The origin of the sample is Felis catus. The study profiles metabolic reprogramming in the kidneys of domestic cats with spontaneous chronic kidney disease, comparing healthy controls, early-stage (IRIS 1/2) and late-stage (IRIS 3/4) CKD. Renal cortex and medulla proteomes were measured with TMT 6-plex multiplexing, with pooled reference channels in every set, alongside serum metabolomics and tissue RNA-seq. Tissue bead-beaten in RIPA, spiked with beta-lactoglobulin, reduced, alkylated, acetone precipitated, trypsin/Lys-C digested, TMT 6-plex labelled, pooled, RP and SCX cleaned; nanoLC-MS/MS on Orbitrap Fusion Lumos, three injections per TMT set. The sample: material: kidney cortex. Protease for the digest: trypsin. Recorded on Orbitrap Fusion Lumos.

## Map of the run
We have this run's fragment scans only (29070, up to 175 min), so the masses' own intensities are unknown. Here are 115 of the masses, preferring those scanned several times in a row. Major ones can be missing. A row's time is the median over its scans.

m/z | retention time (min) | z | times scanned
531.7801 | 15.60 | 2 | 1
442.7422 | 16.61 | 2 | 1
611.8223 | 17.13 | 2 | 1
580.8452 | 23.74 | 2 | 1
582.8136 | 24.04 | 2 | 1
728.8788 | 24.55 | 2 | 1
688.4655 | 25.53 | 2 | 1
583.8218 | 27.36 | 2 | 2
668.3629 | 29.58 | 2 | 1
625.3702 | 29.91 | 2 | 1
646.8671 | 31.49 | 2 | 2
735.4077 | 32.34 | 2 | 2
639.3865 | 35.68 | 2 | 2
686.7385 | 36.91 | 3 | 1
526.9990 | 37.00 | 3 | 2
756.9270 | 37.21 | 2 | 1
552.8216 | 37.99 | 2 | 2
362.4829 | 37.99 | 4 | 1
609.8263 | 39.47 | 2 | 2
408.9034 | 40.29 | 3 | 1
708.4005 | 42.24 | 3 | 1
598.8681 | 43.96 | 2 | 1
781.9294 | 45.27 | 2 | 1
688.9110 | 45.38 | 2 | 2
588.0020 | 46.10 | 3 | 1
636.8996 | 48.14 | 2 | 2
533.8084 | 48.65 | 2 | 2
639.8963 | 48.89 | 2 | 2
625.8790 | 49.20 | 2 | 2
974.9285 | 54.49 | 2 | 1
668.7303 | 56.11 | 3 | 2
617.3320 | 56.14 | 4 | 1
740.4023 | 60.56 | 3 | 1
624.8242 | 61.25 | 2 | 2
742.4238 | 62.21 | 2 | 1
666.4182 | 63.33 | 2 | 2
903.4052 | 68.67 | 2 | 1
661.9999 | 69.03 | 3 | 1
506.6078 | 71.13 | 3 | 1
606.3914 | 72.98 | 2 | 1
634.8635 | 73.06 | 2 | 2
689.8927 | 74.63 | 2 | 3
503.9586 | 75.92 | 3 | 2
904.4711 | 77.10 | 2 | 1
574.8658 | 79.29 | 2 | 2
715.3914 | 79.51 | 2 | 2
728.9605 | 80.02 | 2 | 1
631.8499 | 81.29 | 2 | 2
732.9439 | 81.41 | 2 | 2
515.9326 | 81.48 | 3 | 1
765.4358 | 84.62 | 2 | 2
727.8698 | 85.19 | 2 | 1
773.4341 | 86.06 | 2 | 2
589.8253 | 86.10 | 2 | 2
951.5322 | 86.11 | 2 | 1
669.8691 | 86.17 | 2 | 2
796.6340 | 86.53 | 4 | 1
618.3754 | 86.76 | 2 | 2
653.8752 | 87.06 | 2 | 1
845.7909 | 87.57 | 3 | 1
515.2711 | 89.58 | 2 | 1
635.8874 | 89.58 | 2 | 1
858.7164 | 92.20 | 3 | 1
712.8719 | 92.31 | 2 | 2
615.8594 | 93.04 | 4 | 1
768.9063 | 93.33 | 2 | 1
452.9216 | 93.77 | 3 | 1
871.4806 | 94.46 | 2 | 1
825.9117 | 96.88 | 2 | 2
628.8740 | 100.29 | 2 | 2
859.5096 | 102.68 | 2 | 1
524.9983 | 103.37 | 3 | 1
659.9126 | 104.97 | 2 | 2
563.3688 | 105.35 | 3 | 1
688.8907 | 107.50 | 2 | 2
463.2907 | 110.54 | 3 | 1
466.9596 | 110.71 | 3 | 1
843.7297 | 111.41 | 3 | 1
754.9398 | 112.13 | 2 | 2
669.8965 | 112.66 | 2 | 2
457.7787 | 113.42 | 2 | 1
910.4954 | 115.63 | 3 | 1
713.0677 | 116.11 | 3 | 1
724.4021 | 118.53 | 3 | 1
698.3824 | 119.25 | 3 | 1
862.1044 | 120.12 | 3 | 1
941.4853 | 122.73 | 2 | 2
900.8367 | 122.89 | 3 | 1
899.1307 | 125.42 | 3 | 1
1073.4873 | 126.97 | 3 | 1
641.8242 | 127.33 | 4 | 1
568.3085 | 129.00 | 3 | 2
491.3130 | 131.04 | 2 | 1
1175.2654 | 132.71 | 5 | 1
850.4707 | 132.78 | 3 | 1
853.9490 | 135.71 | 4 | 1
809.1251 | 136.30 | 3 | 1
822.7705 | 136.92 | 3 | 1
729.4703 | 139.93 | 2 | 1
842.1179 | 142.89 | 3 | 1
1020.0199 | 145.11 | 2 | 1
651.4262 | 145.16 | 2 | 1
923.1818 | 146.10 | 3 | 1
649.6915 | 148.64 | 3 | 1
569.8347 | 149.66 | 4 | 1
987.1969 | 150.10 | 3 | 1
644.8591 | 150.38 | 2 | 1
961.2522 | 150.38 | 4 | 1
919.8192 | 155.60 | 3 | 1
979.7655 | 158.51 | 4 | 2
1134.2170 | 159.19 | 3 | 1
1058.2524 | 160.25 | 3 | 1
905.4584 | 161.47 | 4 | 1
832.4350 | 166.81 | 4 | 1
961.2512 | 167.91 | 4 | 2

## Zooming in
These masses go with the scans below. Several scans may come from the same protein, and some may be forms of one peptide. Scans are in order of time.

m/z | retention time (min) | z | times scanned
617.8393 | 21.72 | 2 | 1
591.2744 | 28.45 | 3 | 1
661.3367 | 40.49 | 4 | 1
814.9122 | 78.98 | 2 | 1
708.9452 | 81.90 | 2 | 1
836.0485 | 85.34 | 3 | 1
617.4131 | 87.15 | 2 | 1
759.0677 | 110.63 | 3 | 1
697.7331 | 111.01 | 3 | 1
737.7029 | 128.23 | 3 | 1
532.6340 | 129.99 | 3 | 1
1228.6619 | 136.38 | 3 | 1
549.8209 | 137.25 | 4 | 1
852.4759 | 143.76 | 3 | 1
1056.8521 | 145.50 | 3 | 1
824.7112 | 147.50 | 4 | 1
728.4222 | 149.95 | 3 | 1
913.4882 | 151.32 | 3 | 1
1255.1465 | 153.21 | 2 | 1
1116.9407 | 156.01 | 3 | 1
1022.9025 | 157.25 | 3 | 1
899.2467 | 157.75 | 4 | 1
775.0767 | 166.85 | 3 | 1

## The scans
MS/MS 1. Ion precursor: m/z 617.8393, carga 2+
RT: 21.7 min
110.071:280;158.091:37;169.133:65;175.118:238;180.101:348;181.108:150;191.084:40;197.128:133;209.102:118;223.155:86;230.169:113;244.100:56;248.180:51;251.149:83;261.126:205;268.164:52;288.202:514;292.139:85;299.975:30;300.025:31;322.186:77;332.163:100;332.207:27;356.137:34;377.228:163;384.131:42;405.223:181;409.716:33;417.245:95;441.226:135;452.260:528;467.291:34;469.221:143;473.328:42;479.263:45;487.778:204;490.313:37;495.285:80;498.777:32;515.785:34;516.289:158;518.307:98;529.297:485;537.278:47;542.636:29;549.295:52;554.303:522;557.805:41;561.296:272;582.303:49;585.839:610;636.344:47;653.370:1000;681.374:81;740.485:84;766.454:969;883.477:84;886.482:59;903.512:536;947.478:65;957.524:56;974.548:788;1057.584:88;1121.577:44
Proposed peptide: IM(ox)AHLVHELR
Posterior probability: 99%
Fragment assignments:
| m/z | ion |
|---|---|
| 653.370 | y5 |
| 766.454 | y6 |
| 974.548 | y8 |
| 585.839 | p-CH4SO(2+) |
| 903.512 | y7 |
| 452.260 | y7(2+) |
| 554.303 | y4 |
| 288.202 | y2 |
| 529.297 | y9-CH4SO(2+) |
| 110.071 | H immonium |
| 561.296 | y9(2+) |
| 175.118 | y1 |
| 261.126 | b2 |
| 487.778 | y8(2+) |
| 405.223 | b4-CH4SO |
| 181.108 | internal AH-CO |
| 469.221 | b4 |
| 441.226 | a4 |
| 197.128 | b2-CH4SO |
| 209.102 | internal AH |
| 332.163 | b3 |
| 518.307 | b5-CH4SO |
| 417.245 | y3 |
| 1057.584 | y9-CH4SO |
| 223.155 | internal HL-CO |
| 883.477 | b8-CH4SO |
| 251.149 | internal HL |
| 681.374 | b6 |
| 322.186 | internal AHL |
| 947.478 | b8 |
| 886.482 | y7-NH3 |
| 957.524 | y8-NH3 |
| 268.164 | b3-CH4SO |
| 582.303 | b5 |
| 636.344 | y5-NH3 |
| 537.278 | y4-NH3 |
| 479.263 | y8-NH3(2+) |
| 1121.577 | y9 |
| 158.091 | y1-NH3 |
| 356.137 | internal M(ox)AH |
| 409.716 | b7(2+) |

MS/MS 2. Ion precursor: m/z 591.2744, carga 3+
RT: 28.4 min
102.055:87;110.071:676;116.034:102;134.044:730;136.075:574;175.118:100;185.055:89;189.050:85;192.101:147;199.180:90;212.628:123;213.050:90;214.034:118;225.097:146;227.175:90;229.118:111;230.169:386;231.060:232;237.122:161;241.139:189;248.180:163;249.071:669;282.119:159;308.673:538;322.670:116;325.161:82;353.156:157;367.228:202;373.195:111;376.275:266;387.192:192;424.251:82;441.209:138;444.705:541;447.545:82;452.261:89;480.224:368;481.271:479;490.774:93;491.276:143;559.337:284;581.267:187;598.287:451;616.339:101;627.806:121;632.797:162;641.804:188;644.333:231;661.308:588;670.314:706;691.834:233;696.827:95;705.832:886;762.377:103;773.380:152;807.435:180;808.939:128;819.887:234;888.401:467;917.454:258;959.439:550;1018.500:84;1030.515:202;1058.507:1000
Proposed peptide: (tmt)-HGGYEDAVHSGALDD
Posterior probability: 99%
Fragment assignments:
| m/z | ion |
|---|---|
| 1058.507 | b8 |
| 705.832 | b12(2+) |
| 134.044 | y1 |
| 670.314 | b11(2+) |
| 110.071 | H immonium |
| 249.071 | y2 |
| 661.308 | b11-H2O(2+) |
| 136.075 | Y immonium |
| 959.439 | b7 |
| 444.705 | b6(2+) |
| 481.271 | b3 |
| 888.401 | b6 |
| 598.287 | b9(2+) |
| 230.169 | tag ion |
| 480.224 | b7(2+) |
| 819.887 | b14(2+) |
| 231.060 | y2-H2O |
| 644.333 | b4 |
| 367.228 | b1 |
| 1030.515 | a8 |
| 387.192 | b5(2+) |
| 241.139 | b3(2+) |
| 641.804 | b10(2+) |
| 632.797 | b10-H2O(2+) |
| 282.119 | internal HSG |
| 353.156 | internal HSGA |
| 773.380 | b5 |
| 225.097 | internal HS |
| 212.628 | b2(2+) |
| 322.670 | b4(2+) |
| 229.118 | internal LD |
| 762.377 | b13(2+) |
| 116.034 | y1-H2O |
| 616.339 | a4 |
| 696.827 | b12-H2O(2+) |
| 102.055 | E immonium |
| 424.251 | b2 |

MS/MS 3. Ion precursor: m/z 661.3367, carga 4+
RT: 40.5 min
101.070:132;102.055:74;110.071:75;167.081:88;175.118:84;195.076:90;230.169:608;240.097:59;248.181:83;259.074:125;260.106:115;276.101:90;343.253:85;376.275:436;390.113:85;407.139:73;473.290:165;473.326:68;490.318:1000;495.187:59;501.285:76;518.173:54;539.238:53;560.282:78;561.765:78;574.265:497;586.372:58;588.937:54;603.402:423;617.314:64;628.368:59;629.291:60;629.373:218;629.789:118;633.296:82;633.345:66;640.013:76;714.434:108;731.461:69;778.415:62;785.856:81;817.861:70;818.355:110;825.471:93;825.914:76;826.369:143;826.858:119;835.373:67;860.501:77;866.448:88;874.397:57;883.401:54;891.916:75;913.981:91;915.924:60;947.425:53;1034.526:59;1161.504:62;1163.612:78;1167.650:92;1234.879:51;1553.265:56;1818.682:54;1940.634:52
Proposed peptide: QM(ox)MQVDEHARPQTTLEQLNK(tmt)
Posterior probability: 90%
Fragment assignments:
| m/z | ion |
|---|---|
| 490.318 | y2 |
| 230.169 | tag ion |
| 376.275 | y1 |
| 603.402 | y3 |
| 473.290 | y2-NH3 |
| 826.369 | b14-H2O(2+) |
| 101.070 | a1 |
| 259.074 | b2-NH3 |
| 826.858 | b14-NH3(2+) |
| 260.106 | internal MQ |
| 714.434 | y4-NH3 |
| 276.101 | b2 |
| 390.113 | b3-NH3 |
| 860.501 | y5 |
| 110.071 | H immonium |
| 891.916 | b15(2+) |
| 102.055 | E immonium |
| 407.139 | b3 |
| 731.461 | y4 |
| 835.373 | b14(2+) |
| 586.372 | y3-NH3 |
| 883.401 | b15-NH3(2+) |
| 518.173 | b4-NH3 |
| 947.425 | b16-H2O(2+) |

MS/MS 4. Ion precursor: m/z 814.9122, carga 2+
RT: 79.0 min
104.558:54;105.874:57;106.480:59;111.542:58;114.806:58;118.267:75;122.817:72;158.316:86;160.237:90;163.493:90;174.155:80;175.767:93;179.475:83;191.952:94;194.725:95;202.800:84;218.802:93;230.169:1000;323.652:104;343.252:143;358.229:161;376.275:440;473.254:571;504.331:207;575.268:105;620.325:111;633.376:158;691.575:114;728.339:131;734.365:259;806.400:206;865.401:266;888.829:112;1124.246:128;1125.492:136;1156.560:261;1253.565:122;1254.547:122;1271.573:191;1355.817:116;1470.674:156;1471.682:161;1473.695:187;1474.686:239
Proposed peptide: (tmt)-QDFNMMEQK(tmt)
Posterior probability: 99%
Fragment assignments:
| m/z | ion |
|---|---|
| 230.169 | tag ion |
| 473.254 | b2 |
| 376.275 | y1 |
| 865.401 | b5 |
| 1156.560 | y7 |
| 734.365 | b4 |
| 504.331 | y2 |
| 806.400 | p-NH3(2+) |
| 1271.573 | y8 |
| 358.229 | b1 |
| 633.376 | y3 |
| 1125.492 | b7 |
| 1253.565 | b8 |
| 1254.547 | y8-NH3 |
| 620.325 | b3 |

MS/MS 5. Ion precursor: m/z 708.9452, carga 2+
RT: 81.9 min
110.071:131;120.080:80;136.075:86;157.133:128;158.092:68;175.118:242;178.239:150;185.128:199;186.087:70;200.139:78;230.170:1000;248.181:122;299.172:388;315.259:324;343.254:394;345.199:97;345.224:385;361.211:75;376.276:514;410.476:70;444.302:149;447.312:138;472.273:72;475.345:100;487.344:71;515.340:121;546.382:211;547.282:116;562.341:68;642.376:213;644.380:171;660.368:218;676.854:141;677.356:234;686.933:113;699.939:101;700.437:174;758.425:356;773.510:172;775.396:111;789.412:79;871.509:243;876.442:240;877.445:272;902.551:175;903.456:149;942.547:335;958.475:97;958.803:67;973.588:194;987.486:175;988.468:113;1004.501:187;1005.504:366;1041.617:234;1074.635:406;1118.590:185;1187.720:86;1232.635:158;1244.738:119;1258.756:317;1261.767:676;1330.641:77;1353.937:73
Proposed peptide: (tmt)-ITAENLAVK(tmt)
Posterior probability: 99%
Fragment assignments:
| m/z | ion |
|---|---|
| 230.170 | tag ion |
| 376.276 | y1 |
| 1074.635 | y8 |
| 343.254 | b1 |
| 299.172 | internal NLA |
| 758.425 | b5 |
| 942.547 | b7 |
| 315.259 | a1 |
| 871.509 | b6 |
| 1041.617 | b8 |
| 546.382 | y3 |
| 973.588 | y7 |
| 902.551 | y6 |
| 700.437 | p-NH3(2+) |
| 773.510 | y5 |
| 644.380 | b4 |
| 444.302 | b2 |
| 515.340 | b3 |
| 699.939 | p-H2O(2+) |
| 475.345 | y2 |
| 487.344 | a3 |

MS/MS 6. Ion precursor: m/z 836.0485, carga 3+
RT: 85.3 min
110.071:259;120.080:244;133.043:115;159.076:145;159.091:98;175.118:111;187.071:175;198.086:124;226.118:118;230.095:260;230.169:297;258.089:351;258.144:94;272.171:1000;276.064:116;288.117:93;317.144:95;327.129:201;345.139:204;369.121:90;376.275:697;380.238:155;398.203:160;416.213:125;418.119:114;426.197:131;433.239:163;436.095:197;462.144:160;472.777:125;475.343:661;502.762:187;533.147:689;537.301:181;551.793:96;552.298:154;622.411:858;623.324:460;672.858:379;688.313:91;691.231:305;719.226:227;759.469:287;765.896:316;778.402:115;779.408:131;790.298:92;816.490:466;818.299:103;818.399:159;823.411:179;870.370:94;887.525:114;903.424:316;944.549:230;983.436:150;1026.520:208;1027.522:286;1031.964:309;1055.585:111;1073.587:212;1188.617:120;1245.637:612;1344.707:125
Proposed peptide: VGTGEPC(cam)C(cam)DWVGDEGAGHFVK(tmt)
Posterior probability: 99%
Fragment assignments:
| m/z | ion |
|---|---|
| 622.411 | y3 |
| 376.275 | y1 |
| 533.147 | internal PC(cam)C(cam)D |
| 475.343 | y2 |
| 1245.637 | y10 |
| 816.490 | y5 |
| 623.324 | y10(2+) |
| 672.858 | y11(2+) |
| 258.089 | internal PC(cam) |
| 765.896 | y12(2+) |
| 903.424 | y14(2+) |
| 1031.964 | y16(2+) |
| 230.169 | tag ion |
| 759.469 | y4 |
| 230.095 | internal PC(cam)-CO |
| 110.071 | H immonium |
| 120.080 | F immonium |
| 944.549 | y7 |
| 719.226 | internal PC(cam)C(cam)DW |
| 1073.587 | y8 |
| 345.139 | internal GTGE |
| 436.095 | internal C(cam)C(cam)D |
| 537.301 | y8(2+) |
| 823.411 | y13(2+) |
| 187.071 | internal GE |
| 462.144 | internal C(cam)DW |
| 380.238 | y4(2+) |
| 983.436 | y15(2+) |
| 159.076 | internal GT |
| 426.197 | b5-H2O |
| 472.777 | y7(2+) |
| 1344.707 | y11 |
| 1188.617 | y9 |
| 276.064 | internal C(cam)D |
| 133.043 | C(cam) immonium |
| 418.119 | internal PC(cam)C(cam) |
| 887.525 | y6 |
| 1055.585 | y8-H2O |
| 818.299 | internal PC(cam)C(cam)DWV |
| 159.091 | W immonium |
| 258.144 | b3 |
| 288.117 | internal TGE |

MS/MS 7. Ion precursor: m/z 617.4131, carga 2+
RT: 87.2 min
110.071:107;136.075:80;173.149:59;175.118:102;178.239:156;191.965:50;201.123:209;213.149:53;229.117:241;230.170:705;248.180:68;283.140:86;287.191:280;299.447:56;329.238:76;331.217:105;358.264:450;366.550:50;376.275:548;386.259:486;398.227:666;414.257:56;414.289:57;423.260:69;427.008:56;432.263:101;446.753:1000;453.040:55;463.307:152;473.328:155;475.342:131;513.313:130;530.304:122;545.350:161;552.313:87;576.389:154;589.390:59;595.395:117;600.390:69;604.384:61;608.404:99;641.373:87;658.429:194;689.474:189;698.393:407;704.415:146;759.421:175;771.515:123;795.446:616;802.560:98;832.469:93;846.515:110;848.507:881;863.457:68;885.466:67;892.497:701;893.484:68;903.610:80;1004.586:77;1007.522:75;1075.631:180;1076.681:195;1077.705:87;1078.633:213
Proposed peptide: (tmt)-TTLLISK(tmt)
Posterior probability: 60%
Alternative assignments: (tmt)-TTILLSK(tmt), 25%
Fragment assignments (best match):
| m/z | ion |
|---|---|
| 230.170 | tag ion |
| 376.275 | y1 |
| 358.264 | y1-H2O |
| 658.429 | b4 |
| 689.474 | y4 |
| 545.350 | b3 |
| 576.389 | y3 |
| 463.307 | y2 |
| 771.515 | b5 |
| 331.217 | b1 |
| 432.263 | b2 |
| 608.404 | p-H2O(2+) |
| 802.560 | y5 |
| 903.610 | y6 |
| 414.257 | b2-H2O |

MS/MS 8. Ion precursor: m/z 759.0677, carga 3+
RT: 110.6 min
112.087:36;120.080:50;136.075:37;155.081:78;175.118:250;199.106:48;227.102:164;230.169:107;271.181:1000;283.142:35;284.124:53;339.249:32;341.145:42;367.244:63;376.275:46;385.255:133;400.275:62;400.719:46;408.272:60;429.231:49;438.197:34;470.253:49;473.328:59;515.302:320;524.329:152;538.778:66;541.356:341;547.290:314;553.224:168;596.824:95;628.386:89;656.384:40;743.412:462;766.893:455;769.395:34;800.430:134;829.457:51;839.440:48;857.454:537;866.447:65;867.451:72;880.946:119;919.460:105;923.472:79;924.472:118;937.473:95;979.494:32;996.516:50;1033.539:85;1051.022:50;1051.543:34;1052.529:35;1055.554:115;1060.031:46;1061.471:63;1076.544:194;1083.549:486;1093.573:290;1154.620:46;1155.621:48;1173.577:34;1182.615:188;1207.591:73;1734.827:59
Proposed peptide: (tmt)-GLDLN(deam)GGPEVPGGPEDPLRR
Posterior probability: 99%
Fragment assignments:
| m/z | ion |
|---|---|
| 271.181 | y4(2+) |
| 857.454 | b7 |
| 1083.549 | b9 |
| 743.412 | b5 |
| 766.893 | y15(2+) |
| 541.356 | y4 |
| 515.302 | b3 |
| 547.290 | y10(2+) |
| 1093.573 | y10 |
| 175.118 | y1 |
| 1076.544 | y10-NH3 |
| 1182.615 | b10 |
| 553.224 | internal PGGPED |
| 227.102 | internal PE |
| 524.329 | y4-NH3 |
| 800.430 | b6 |
| 880.946 | y17(2+) |
| 1055.554 | a9 |
| 230.169 | tag ion |
| 937.473 | b8-NH3 |
| 596.824 | y11(2+) |
| 628.386 | b4 |
| 155.081 | internal GP |
| 538.778 | y10-NH3(2+) |
| 367.244 | internal PLR |
| 400.275 | b2 |
| 1734.827 | b16 |
| 284.124 | internal GPE |
| 829.457 | a7 |
| 996.516 | y9 |
| 470.253 | y8(2+) |
| 1155.621 | a10 isotope |
| 199.106 | internal PE-CO |
| 839.440 | b7-H2O |
| 1154.620 | a10 |
| 341.145 | internal GGPE |
| 656.384 | y5 |
| 112.087 | R-NH3 immonium |
| 438.197 | internal PGGPE |
| 979.494 | y9-NH3 |

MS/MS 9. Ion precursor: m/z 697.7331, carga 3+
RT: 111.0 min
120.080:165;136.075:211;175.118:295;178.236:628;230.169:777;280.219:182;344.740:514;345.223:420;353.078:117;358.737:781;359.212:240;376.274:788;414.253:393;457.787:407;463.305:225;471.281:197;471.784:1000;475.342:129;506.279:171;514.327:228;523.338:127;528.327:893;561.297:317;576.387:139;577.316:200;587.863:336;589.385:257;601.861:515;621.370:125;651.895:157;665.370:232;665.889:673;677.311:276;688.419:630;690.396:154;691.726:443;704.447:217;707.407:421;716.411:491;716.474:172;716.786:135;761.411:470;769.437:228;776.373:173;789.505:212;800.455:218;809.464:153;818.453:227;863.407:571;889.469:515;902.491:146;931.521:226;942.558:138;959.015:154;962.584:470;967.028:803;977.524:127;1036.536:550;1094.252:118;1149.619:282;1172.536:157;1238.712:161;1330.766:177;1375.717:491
Proposed peptide: (tmt)-K(tmt)EPELFQTVSEGLR
Posterior probability: 99%
Fragment assignments:
| m/z | ion |
|---|---|
| 471.784 | b4(2+) |
| 528.327 | b5(2+) |
| 358.737 | b2(2+) |
| 230.169 | tag ion |
| 665.889 | b7(2+) |
| 1036.536 | y9 |
| 601.861 | b6(2+) |
| 889.469 | y8 |
| 1375.717 | y12 |
| 716.411 | b8(2+) |
| 761.411 | y7 |
| 691.726 | p-H2O(3+) |
| 707.407 | b8-H2O(2+) |
| 345.223 | y3 |
| 561.297 | y5 |
| 175.118 | y1 |
| 1149.619 | y10 |
| 800.455 | b10-H2O(2+) |
| 1330.766 | b7 |
| 716.474 | b2 |
| 120.080 | F immonium |
| 809.464 | b10(2+) |
| 902.491 | b12(2+) |
| 942.558 | b4 |

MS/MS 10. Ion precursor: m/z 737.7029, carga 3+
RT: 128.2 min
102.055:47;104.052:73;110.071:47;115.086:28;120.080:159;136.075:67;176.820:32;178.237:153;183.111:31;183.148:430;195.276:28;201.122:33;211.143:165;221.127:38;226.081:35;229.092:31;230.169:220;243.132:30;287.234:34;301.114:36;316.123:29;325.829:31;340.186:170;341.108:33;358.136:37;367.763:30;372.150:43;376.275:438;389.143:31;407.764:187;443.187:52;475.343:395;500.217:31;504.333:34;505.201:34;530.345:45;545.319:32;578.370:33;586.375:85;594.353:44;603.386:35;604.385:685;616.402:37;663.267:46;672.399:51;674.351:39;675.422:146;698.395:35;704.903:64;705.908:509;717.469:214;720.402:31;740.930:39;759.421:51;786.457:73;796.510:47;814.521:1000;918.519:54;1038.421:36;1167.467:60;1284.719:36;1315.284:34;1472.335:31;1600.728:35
Proposed peptide: AANDAGYFNNEMVPIEVK(tmt)
Posterior probability: 99%
Fragment assignments:
| m/z | ion |
|---|---|
| 814.521 | y5 |
| 604.385 | y3 |
| 376.275 | y1 |
| 183.148 | internal PI-CO |
| 475.343 | y2 |
| 230.169 | tag ion |
| 717.469 | y4 |
| 407.764 | y5(2+) |
| 340.186 | internal PIE |
| 211.143 | internal PI |
| 120.080 | F immonium |
| 586.375 | y3-H2O |
| 104.052 | M immonium |
| 136.075 | Y immonium |
| 1167.467 | b11 |
| 443.187 | b5 |
| 102.055 | E immonium |
| 796.510 | y5-H2O |
| 663.267 | b7 |
| 372.150 | b4 |
| 358.136 | internal NNE |
| 301.114 | internal AND |
| 1038.421 | b10 |
| 505.201 | internal FNNE |
| 229.092 | internal NN |
| 243.132 | internal IE |
| 115.086 | a2 |

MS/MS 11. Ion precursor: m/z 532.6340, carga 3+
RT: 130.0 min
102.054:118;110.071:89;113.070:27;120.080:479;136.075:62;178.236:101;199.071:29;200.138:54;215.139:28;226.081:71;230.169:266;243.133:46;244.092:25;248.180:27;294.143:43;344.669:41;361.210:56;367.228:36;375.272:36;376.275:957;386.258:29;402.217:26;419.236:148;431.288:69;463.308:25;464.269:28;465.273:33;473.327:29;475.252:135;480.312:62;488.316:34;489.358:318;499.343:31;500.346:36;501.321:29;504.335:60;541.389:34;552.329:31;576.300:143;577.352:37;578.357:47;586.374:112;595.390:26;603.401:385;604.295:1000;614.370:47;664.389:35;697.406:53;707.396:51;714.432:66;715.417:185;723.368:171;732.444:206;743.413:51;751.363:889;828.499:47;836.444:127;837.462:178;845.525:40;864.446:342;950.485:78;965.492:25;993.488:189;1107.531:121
Proposed peptide: (tmt)-MNEFLENIK(tmt)
Posterior probability: 99%
Fragment assignments:
| m/z | ion |
|---|---|
| 604.295 | b3 |
| 376.275 | y1 |
| 751.363 | b4 |
| 120.080 | F immonium |
| 603.401 | y3 |
| 864.446 | b5 |
| 489.358 | y2 |
| 230.169 | tag ion |
| 732.444 | y4 |
| 993.488 | b6 |
| 715.417 | y4-NH3 |
| 723.368 | a4 |
| 576.300 | a3 |
| 475.252 | b2 |
| 1107.531 | b7 |
| 102.054 | E immonium |
| 586.374 | y3-NH3 |
| 226.081 | internal NE-H2O |
| 714.432 | y4-H2O |
| 361.210 | b1 |
| 828.499 | y5-NH3 |
| 243.133 | internal LE |
| 845.525 | y5 |
| 215.139 | internal LE-CO |
| 965.492 | a6 |
| 244.092 | internal NE |

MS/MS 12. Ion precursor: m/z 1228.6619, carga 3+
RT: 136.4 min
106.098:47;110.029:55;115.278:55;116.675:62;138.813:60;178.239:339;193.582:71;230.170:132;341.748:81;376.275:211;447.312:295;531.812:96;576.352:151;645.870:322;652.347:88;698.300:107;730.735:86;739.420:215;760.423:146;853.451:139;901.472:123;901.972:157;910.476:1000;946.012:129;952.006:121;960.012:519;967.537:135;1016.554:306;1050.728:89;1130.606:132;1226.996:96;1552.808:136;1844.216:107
Proposed peptide: (tmt)-LERPVTHIDQTGENVLVETLNQEVYEAK(tmt) with an M+1 precursor
Posterior probability: 99%
Fragment assignments:
| m/z | ion |
|---|---|
| 910.476 | b14(2+) |
| 960.012 | b15(2+) |
| 645.870 | b9(2+) |
| 1016.554 | b16(2+) |
| 447.312 | y2 |
| 739.420 | y4 |
| 376.275 | y1 |
| 901.972 | b14-NH3(2+) |
| 576.352 | y3 |
| 760.423 | b11(2+) |
| 853.451 | b13(2+) |
| 1552.808 | y11 |
| 967.537 | y6 |
| 1130.606 | b18(2+) |
| 230.170 | tag ion |
| 901.472 | b14-H2O(2+) |
| 531.812 | b7(2+) |

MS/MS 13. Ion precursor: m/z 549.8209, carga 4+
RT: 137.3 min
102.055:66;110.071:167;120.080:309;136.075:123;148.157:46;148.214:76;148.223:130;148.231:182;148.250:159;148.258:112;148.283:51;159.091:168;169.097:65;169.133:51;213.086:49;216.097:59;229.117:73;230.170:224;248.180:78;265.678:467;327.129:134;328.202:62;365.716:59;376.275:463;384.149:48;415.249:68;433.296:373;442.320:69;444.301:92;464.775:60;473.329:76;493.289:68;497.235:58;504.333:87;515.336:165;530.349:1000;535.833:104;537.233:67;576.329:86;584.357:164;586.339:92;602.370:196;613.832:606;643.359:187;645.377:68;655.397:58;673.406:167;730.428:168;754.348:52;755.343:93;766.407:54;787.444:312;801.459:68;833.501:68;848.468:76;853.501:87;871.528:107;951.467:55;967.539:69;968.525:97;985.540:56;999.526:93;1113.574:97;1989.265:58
Proposed peptide: (tmt)-TLASAGGPDNLVLLDPGK(tmt)
Posterior probability: 99%
Fragment assignments:
| m/z | ion |
|---|---|
| 530.349 | y3 |
| 265.678 | y3(2+) |
| 376.275 | y1 |
| 433.296 | y2 |
| 787.444 | b7 |
| 230.170 | tag ion |
| 602.370 | b4 |
| 730.428 | b6 |
| 673.406 | b5 |
| 515.336 | b3 |
| 584.357 | b4-H2O |
| 327.129 | internal PDN |
| 1113.574 | b10 |
| 999.526 | b9 |
| 444.301 | b2 |
| 229.117 | internal LD |
| 645.377 | y4 |
| 216.097 | internal SAG |
| 655.397 | b5-H2O |
| 213.086 | internal PD |
| 384.149 | internal GPDN |

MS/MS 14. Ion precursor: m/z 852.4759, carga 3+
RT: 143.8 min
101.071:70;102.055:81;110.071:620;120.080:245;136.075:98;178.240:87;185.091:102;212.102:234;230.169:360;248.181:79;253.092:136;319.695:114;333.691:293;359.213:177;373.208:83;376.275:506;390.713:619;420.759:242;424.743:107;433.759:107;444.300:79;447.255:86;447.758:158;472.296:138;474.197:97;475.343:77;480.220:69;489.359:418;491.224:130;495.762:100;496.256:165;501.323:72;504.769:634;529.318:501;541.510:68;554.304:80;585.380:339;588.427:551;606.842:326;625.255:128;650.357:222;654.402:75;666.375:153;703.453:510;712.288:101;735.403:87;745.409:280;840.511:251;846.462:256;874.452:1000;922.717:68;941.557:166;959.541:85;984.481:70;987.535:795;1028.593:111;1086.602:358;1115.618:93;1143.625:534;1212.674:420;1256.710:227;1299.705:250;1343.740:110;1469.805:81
Proposed peptide: (tmt)-ELLC(cam)ELVGISPSSTHDVLK(tmt)
Posterior probability: 99%
Fragment assignments:
| m/z | ion |
|---|---|
| 874.452 | b5 |
| 987.535 | b6 |
| 110.071 | H immonium |
| 588.427 | y3 |
| 1143.625 | b8 |
| 703.453 | y4 |
| 376.275 | y1 |
| 1212.674 | y9 |
| 489.359 | y2 |
| 230.169 | tag ion |
| 1086.602 | b7 |
| 585.380 | b3 |
| 606.842 | y9(2+) |
| 745.409 | b4 |
| 846.462 | a5 |
| 840.511 | y5 |
| 1299.705 | y10 |
| 420.759 | y5(2+) |
| 1256.710 | b9 |
| 650.357 | y10(2+) |
| 359.213 | b1 |
| 941.557 | y6 |
| 472.296 | b2 |
| 253.092 | internal HD |
| 625.255 | internal PSSTHD |
| 1028.593 | y7 |
| 1343.740 | b10 |
| 185.091 | internal SP |
| 1115.618 | y8 |
| 735.403 | y12(2+) |
| 959.541 | a6 |
| 1469.805 | y12 |
| 102.055 | E immonium |
| 444.300 | a2 |

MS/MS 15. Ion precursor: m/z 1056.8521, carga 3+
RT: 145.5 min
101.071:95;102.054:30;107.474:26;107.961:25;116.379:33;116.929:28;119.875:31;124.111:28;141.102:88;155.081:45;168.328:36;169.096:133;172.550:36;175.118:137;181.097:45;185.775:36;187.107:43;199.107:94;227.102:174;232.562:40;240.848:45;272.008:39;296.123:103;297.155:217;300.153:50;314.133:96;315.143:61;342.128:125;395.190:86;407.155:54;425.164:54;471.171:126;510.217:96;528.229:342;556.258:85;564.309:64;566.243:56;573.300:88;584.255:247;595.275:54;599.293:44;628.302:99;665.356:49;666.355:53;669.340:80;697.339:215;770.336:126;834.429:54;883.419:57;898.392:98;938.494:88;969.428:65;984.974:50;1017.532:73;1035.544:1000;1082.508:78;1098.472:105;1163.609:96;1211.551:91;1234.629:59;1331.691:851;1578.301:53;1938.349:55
Proposed peptide: IPEDEIWQAEPESVDVPAQPTTATFLER
Posterior probability: 90%
Fragment assignments:
| m/z | ion |
|---|---|
| 1035.544 | y9 |
| 1331.691 | y12 |
| 528.229 | internal PESVD |
| 584.255 | b5 |
| 297.155 | internal PAQ |
| 697.339 | b6 |
| 227.102 | internal PE |
| 175.118 | y1 |
| 169.096 | internal PA |
| 770.336 | internal PEDEIW |
| 471.171 | internal PEDE |
| 342.128 | internal PED |
| 296.123 | internal PES-H2O |
| 314.133 | internal PES |
| 1163.609 | y10 |
| 101.071 | Q immonium |
| 199.107 | internal PT |
| 1211.551 | b10 |
| 938.494 | y8 |
| 141.102 | internal PA-CO |
| 573.300 | y10-H2O(2+) |
| 556.258 | a5 |
| 669.340 | a6 |
| 1082.508 | b9 |
| 1017.532 | y9-H2O |
| 564.309 | y4 |
| 315.143 | internal WQ |
| 1234.629 | y11 |
| 883.419 | b7 |
| 566.243 | b5-H2O |
| 666.355 | y12(2+) |
| 300.153 | internal PTT |
| 665.356 | y5 |
| 181.097 | internal PT-H2O |
| 187.107 | internal SV |
| 102.054 | E immonium |

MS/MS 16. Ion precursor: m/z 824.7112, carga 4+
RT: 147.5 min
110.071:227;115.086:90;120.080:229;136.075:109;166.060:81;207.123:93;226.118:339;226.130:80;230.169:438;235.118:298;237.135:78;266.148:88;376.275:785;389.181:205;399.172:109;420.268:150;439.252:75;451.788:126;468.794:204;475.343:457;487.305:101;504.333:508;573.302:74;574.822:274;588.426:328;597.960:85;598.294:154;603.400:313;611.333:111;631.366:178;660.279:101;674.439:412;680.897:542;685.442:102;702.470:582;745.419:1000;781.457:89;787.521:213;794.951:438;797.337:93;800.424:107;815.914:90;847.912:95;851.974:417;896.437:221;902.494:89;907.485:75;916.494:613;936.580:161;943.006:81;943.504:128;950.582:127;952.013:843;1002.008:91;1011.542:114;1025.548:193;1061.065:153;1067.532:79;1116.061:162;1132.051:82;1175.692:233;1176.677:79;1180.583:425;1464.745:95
Proposed peptide: (tmt)-SLK(tmt)DMDLVEVNEAFAPQYLAVQK(tmt)
Posterior probability: 99%
Fragment assignments:
| m/z | ion |
|---|---|
| 745.419 | b9(2+) |
| 952.013 | b13(2+) |
| 376.275 | y1 |
| 916.494 | b12(2+) |
| 680.897 | b8(2+) |
| 504.333 | y2 |
| 230.169 | tag ion |
| 794.951 | b10(2+) |
| 851.974 | b11(2+) |
| 674.439 | y4 |
| 226.118 | internal PQ |
| 603.400 | y3 |
| 574.822 | b6(2+) |
| 1175.692 | y8 |
| 120.080 | F immonium |
| 787.521 | y5 |
| 389.181 | internal PQY |
| 1025.548 | b14(2+) |
| 631.366 | b7(2+) |
| 1061.065 | b15(2+) |
| 943.504 | b13-NH3(2+) |
| 950.582 | y6 |
| 451.788 | b4(2+) |
| 136.075 | Y immonium |
| 487.305 | y2-NH3 |
| 943.006 | b13-H2O(2+) |
| 907.485 | b12-H2O(2+) |
| 573.302 | internal PQYLA |

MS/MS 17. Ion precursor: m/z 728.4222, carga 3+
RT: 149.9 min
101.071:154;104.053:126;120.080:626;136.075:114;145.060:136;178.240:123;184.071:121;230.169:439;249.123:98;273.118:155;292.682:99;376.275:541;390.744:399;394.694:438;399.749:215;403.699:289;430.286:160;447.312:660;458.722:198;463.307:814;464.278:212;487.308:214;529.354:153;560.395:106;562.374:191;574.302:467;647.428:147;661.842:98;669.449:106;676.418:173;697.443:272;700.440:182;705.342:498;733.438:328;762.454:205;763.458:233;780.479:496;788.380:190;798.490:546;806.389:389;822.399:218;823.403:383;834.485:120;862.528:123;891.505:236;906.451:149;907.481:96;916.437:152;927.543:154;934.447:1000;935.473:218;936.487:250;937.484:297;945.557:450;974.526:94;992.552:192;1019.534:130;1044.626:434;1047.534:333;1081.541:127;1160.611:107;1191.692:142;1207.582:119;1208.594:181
Proposed peptide: (tmt)-SIGPLTFVFTGTGNVSK(tmt)
Posterior probability: 99%
Fragment assignments:
| m/z | ion |
|---|---|
| 463.307 | y2 |
| 120.080 | F immonium |
| 798.490 | b6 |
| 376.275 | y1 |
| 780.479 | b6-H2O |
| 945.557 | b7 |
| 230.169 | tag ion |
| 1044.626 | b8 |
| 733.438 | y5 |
| 697.443 | b5 |
| 891.505 | y7 |
| 487.308 | b3 |
| 992.552 | y8 |
| 562.374 | y3 |
| 676.418 | y4 |
| 430.286 | b2 |
| 273.118 | internal TGN |
| 927.543 | b7-H2O |
| 1191.692 | b9 |
| 834.485 | y6 |
| 669.449 | a5 |

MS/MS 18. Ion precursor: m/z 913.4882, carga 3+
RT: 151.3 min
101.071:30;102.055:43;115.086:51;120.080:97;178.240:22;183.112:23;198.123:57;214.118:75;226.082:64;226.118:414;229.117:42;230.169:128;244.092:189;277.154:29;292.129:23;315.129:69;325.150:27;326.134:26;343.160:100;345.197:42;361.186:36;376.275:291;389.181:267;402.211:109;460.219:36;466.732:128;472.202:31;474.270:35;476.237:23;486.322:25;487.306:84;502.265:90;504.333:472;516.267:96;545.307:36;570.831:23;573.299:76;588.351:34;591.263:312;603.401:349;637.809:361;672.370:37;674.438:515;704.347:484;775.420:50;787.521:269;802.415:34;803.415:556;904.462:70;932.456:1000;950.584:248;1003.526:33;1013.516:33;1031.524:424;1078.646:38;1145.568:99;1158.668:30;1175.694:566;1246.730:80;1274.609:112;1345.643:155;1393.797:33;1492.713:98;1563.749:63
Relative to scan 16, the neutral mass is about 557.37 Da lighter. The peaks in common include scan 16's y1, y2, y3, y4, y5, y6 and y8.
Proposed peptide: (tmt)-DMDLVEVNEAFAPQYLAVQK(tmt)
Posterior probability: 99%
Fragment assignments:
| m/z | ion |
|---|---|
| 932.456 | b6 |
| 1175.694 | y8 |
| 803.415 | b5 |
| 674.438 | y4 |
| 704.347 | b4 |
| 504.333 | y2 |
| 1031.524 | b7 |
| 226.118 | internal PQ |
| 603.401 | y3 |
| 591.263 | b3 |
| 376.275 | y1 |
| 787.521 | y5 |
| 389.181 | internal PQY |
| 950.584 | y6 |
| 244.092 | internal NE |
| 1345.643 | b10 |
| 230.169 | tag ion |
| 1274.609 | b9 |
| 343.160 | internal EVN |
| 1145.568 | b8 |
| 1492.713 | b11 |
| 120.080 | F immonium |
| 502.265 | internal PQYL |
| 487.306 | y2-NH3 |
| 1246.730 | y9 |
| 573.299 | internal PQYLA |
| 214.118 | internal VN |
| 904.462 | a6 |
| 315.129 | internal NEA |
| 226.082 | internal NE-H2O |
| 1563.749 | b12 |
| 198.123 | internal PQ-CO |
| 775.420 | a5 |
| 102.055 | E immonium |
| 229.117 | internal DL |
| 345.197 | b1 |
| 1078.646 | y7 |
| 672.370 | internal PQYLAV |
| 460.219 | internal APQY |
| 588.351 | y8(2+) |
| 1393.797 | y10 |
| 1013.516 | b7-H2O |
| 1003.526 | a7 |
| 472.202 | internal EVNE |
| 101.071 | Q immonium |
| 1158.668 | y8-NH3 |
| 277.154 | internal YL |
| 325.150 | internal EVN-H2O |
| 486.322 | y2-H2O |
| 476.237 | b2 |
| 292.129 | internal QY |

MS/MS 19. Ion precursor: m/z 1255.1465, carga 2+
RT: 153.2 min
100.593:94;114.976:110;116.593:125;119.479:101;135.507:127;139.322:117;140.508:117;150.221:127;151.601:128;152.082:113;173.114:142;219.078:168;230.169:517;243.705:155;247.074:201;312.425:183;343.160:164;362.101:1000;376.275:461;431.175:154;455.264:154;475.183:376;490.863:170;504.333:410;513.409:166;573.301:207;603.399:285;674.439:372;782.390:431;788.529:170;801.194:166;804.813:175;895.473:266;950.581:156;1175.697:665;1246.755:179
Against scan 18, the neutral mass is about 229.16 Da lighter. Recurring here: that scan's y1, y2, y3, y4, y6 and y8. Shifted by that mass: scan 18's b2 to 247.074, b3 to 362.101, b4 to 475.183.
Proposed peptide: DMDLVEVNEAFAPQYLAVQK(tmt)
Posterior probability: 99%
Fragment assignments:
| m/z | ion |
|---|---|
| 362.101 | b3 |
| 1175.697 | y8 |
| 230.169 | tag ion |
| 376.275 | y1 |
| 504.333 | y2 |
| 475.183 | b4 |
| 674.439 | y4 |
| 603.399 | y3 |
| 573.301 | internal PQYLA |
| 247.074 | b2 |
| 219.078 | a2 |
| 343.160 | internal EVN |
| 950.581 | y6 |

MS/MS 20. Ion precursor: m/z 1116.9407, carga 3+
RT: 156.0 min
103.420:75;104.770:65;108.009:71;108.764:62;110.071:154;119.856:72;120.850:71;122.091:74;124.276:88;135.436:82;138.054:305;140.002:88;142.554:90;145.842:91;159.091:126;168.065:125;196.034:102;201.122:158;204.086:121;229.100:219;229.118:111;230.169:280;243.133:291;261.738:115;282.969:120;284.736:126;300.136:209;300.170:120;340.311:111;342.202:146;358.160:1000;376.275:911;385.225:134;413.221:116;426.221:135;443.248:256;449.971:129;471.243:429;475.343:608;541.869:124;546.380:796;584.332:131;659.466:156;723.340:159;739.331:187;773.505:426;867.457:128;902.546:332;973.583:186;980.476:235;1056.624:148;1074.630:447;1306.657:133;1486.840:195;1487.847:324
Relative to scan 5, this peptide measures about 1931.92 Da heavier. Shared peaks include that scan's y1, y2, y3, y5, y6, y7 and y8.
Proposed peptide: LEDILWSGLTDQHIQLPMAITAENLAVK(tmt)
Posterior probability: 90%
Fragment assignments:
| m/z | ion |
|---|---|
| 358.160 | b3 |
| 376.275 | y1 |
| 546.380 | y3 |
| 475.343 | y2 |
| 1074.630 | y8 |
| 471.243 | b4 |
| 773.505 | y5 |
| 902.546 | y6 |
| 1487.847 | y12 isotope |
| 243.133 | b2 |
| 230.169 | tag ion |
| 443.248 | a4 |
| 229.100 | internal PM |
| 300.136 | internal PMA |
| 1486.840 | y12 |
| 973.583 | y7 |
| 201.122 | internal DI-CO |
| 659.466 | y4 |
| 110.071 | H immonium |
| 1056.624 | y8-H2O |
| 342.202 | internal DIL |
| 584.332 | b5 |
| 159.091 | W immonium |
| 300.170 | internal LW |
| 413.221 | internal LPMA |
| 229.118 | internal DI |

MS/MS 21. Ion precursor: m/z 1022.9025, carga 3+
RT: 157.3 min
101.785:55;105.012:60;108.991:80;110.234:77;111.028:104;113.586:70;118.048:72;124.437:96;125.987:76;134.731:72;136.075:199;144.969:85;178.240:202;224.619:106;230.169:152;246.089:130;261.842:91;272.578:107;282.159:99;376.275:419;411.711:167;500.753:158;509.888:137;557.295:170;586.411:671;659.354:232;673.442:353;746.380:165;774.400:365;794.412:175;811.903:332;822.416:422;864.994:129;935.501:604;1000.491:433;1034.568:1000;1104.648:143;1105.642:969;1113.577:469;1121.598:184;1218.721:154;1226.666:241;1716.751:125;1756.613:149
Proposed peptide: (tmt)-ESVNYLVSQQNMLLLPTSFSPLK(tmt)
Posterior probability: 90%
Fragment assignments:
| m/z | ion |
|---|---|
| 1034.568 | b7 |
| 1105.642 | y8 |
| 586.411 | y3 |
| 935.501 | b6 |
| 822.416 | b5 |
| 376.275 | y1 |
| 673.442 | y4 |
| 659.354 | b4 |
| 136.075 | Y immonium |
| 1121.598 | b8 |
| 1218.721 | y9 |
| 230.169 | tag ion |
| 246.089 | internal NM |

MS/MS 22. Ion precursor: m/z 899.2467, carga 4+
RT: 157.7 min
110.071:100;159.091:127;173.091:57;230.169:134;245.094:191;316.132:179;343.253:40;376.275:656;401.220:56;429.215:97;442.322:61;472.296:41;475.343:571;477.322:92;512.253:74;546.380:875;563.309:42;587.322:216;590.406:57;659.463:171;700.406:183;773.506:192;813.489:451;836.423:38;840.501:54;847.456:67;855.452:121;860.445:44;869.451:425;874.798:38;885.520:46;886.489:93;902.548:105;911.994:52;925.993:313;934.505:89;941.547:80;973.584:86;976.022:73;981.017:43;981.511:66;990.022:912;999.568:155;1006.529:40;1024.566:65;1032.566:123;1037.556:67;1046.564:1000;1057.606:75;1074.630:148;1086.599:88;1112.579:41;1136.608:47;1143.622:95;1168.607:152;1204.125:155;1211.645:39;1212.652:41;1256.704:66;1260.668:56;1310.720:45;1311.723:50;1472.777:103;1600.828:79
Compared with scan 20, the neutral mass is about 245.16 Da heavier. Recurring here: that scan's y1, y2, y3, y4, y5, y6, y7 and y8.
Proposed peptide: (tmt)-LEDILWSGLTDQHIQLPM(ox)AITAENLAVK(tmt)
Posterior probability: 99%
Fragment assignments:
| m/z | ion |
|---|---|
| 1046.564 | b16(2+) |
| 990.022 | b15(2+) |
| 546.380 | y3 |
| 376.275 | y1 |
| 475.343 | y2 |
| 813.489 | b5 |
| 869.451 | b13(2+) |
| 925.993 | b14(2+) |
| 587.322 | b3 |
| 773.506 | y5 |
| 245.094 | internal PM(ox) |
| 700.406 | b4 |
| 316.132 | internal PM(ox)A |
| 659.463 | y4 |
| 999.568 | b6 |
| 1204.125 | b19(2+) |
| 1168.607 | b18(2+) |
| 1074.630 | y8 |
| 230.169 | tag ion |
| 159.091 | W immonium |
| 902.548 | y6 |
| 1472.777 | b11 |
| 110.071 | H immonium |
| 429.215 | internal LPM(ox)A |
| 1143.622 | b8 |
| 1086.599 | b7 |
| 973.584 | y7 |
| 1600.828 | b12 |
| 1057.606 | y8-NH3 |
| 1037.556 | b16-H2O(2+) |
| 981.511 | b15-NH3(2+) |
| 1256.704 | b9 |
| 173.091 | internal TA |
| 1260.668 | b20(2+) |
| 885.520 | y6-NH3 |
| 860.445 | b13-H2O(2+) |
| 981.017 | b15-H2O(2+) |
| 472.296 | b2 |
| 343.253 | b1 |

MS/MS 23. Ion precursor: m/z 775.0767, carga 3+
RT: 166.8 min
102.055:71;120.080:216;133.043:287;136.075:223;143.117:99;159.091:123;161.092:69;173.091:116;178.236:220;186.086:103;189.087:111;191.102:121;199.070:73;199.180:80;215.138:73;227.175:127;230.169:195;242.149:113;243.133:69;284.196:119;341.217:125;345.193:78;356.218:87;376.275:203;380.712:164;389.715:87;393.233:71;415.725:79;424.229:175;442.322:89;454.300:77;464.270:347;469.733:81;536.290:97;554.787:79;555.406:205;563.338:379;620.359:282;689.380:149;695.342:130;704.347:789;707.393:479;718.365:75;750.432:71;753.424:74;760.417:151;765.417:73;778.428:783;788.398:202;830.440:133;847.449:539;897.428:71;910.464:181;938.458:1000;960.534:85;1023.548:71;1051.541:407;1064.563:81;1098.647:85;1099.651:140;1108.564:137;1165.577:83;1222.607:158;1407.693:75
Proposed peptide: (tmt)-YAVGSAC(cam)IGGGQGIAVIIESTA
Posterior probability: 99%
Fragment assignments:
| m/z | ion |
|---|---|
| 938.458 | b7 |
| 778.428 | b6 |
| 707.393 | b5 |
| 1051.541 | b8 |
| 563.338 | b3 |
| 464.270 | b2 |
| 133.043 | C(cam) immonium |
| 620.359 | b4 |
| 136.075 | Y immonium |
| 230.169 | tag ion |
| 910.464 | a7 |
| 1222.607 | b11 |
| 760.417 | b6-H2O |
| 689.380 | b5-H2O |
| 1108.564 | b9 |
| 227.175 | internal II |
| 341.217 | internal GIAV |
| 191.102 | y2 |
| 284.196 | internal IAV |
| 173.091 | y2-H2O |
| 242.149 | internal GIA |
| 189.087 | internal ST |
| 186.086 | internal GQ |
| 356.218 | internal IIE |
| 1165.577 | b10 |
| 199.180 | internal II-CO |
| 1407.693 | b13 |
| 215.138 | internal IE-CO |
| 102.055 | E immonium |
| 393.233 | b1 |
| 1023.548 | a8 |
| 750.432 | a6 |
| 243.133 | internal IE |
| 161.092 | internal ST-CO |

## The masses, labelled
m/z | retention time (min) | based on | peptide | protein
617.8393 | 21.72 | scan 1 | IM(ox)AHLVHELR | ACAA2
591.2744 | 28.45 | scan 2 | (tmt)-HGGYEDAVHSGALDD | TCP1
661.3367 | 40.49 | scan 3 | QM(ox)MQVDEHARPQTTLEQLNK(tmt) | ACAA2
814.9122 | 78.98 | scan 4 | (tmt)-QDFNMMEQK(tmt) | ADD1
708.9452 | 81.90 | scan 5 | (tmt)-ITAENLAVK(tmt) | ACAA2
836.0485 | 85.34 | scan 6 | VGTGEPC(cam)C(cam)DWVGDEGAGHFVK(tmt) | PGD
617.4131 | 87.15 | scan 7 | (tmt)-TTLLISK(tmt) (I or L uncertain) | SLC4A1
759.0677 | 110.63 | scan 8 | (tmt)-GLDLN(deam)GGPEVPGGPEDPLRR | SLC4A1
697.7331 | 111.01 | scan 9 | (tmt)-K(tmt)EPELFQTVSEGLR | MAP4K2
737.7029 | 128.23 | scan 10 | AANDAGYFNNEMVPIEVK(tmt) | ACAA2
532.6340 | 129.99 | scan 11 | (tmt)-MNEFLENIK(tmt) | NIPSNAP3B
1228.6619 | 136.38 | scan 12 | (tmt)-LERPVTHIDQTGENVLVETLNQEVYEAK(tmt) with an M+1 precursor | MAOB
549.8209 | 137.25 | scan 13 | (tmt)-TLASAGGPDNLVLLDPGK(tmt) | ADD1
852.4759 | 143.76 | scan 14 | (tmt)-ELLC(cam)ELVGISPSSTHDVLK(tmt) | AASS
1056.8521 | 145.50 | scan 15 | IPEDEIWQAEPESVDVPAQPTTATFLER | MAOB
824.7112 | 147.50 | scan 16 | (tmt)-SLK(tmt)DMDLVEVNEAFAPQYLAVQK(tmt) | ACAA2
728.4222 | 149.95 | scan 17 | (tmt)-SIGPLTFVFTGTGNVSK(tmt) | AASS
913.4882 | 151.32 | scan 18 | (tmt)-DMDLVEVNEAFAPQYLAVQK(tmt) | ACAA2
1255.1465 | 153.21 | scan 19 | DMDLVEVNEAFAPQYLAVQK(tmt) | ACAA2
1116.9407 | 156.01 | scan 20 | LEDILWSGLTDQHIQLPMAITAENLAVK(tmt) | ACAA2
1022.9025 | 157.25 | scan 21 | (tmt)-ESVNYLVSQQNMLLLPTSFSPLK(tmt) | NIPSNAP3B
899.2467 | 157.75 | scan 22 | (tmt)-LEDILWSGLTDQHIQLPM(ox)AITAENLAVK(tmt) | ACAA2
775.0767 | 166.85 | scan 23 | (tmt)-YAVGSAC(cam)IGGGQGIAVIIESTA | ACAA2

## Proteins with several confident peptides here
- Scans 1, 3, 5, 10, 16, 18, 19, 20, 22 and 23: 8 peptides of Acetyl-CoA acyltransferase 2 (ACAA2, A0ABI7Y556). These scans cover residues 144-171, 192-209, 215-234, 310-332, 361-370 and 376-397 of its 397 residues.
- Scans 4 and 13: 2 peptides of Class II aldolase/adducin N-terminal domain-containing protein (ADD1, A0ABI7ZW12). These scans cover residues 47-55 and 331-348 of its 739 residues.
- Scans 7 and 8: 2 peptides of Anion exchange protein (SLC4A1, A0ABI7ZBZ1). These scans cover residues 403-422 and 733-739 of its 960 residues.
- Scans 11 and 21: 2 peptides of NIPSNAP domain-containing protein (NIPSNAP3B, A0ABI7WQD2). These scans cover residues 49-57 and 224-246 of its 246 residues.
- Scans 12 and 15: 2 peptides of Amine oxidase (MAOB, A0ABI7VS46). These scans cover residues 233-260 and 459-486 of its 522 residues.
- Scans 14 and 17: 2 peptides of Saccharopine dehydrogenase (NAD(+), L-glutamate-forming) (AASS, A0ABI7W0N0). These scans cover residues 286-302 and 835-853 of its 999 residues.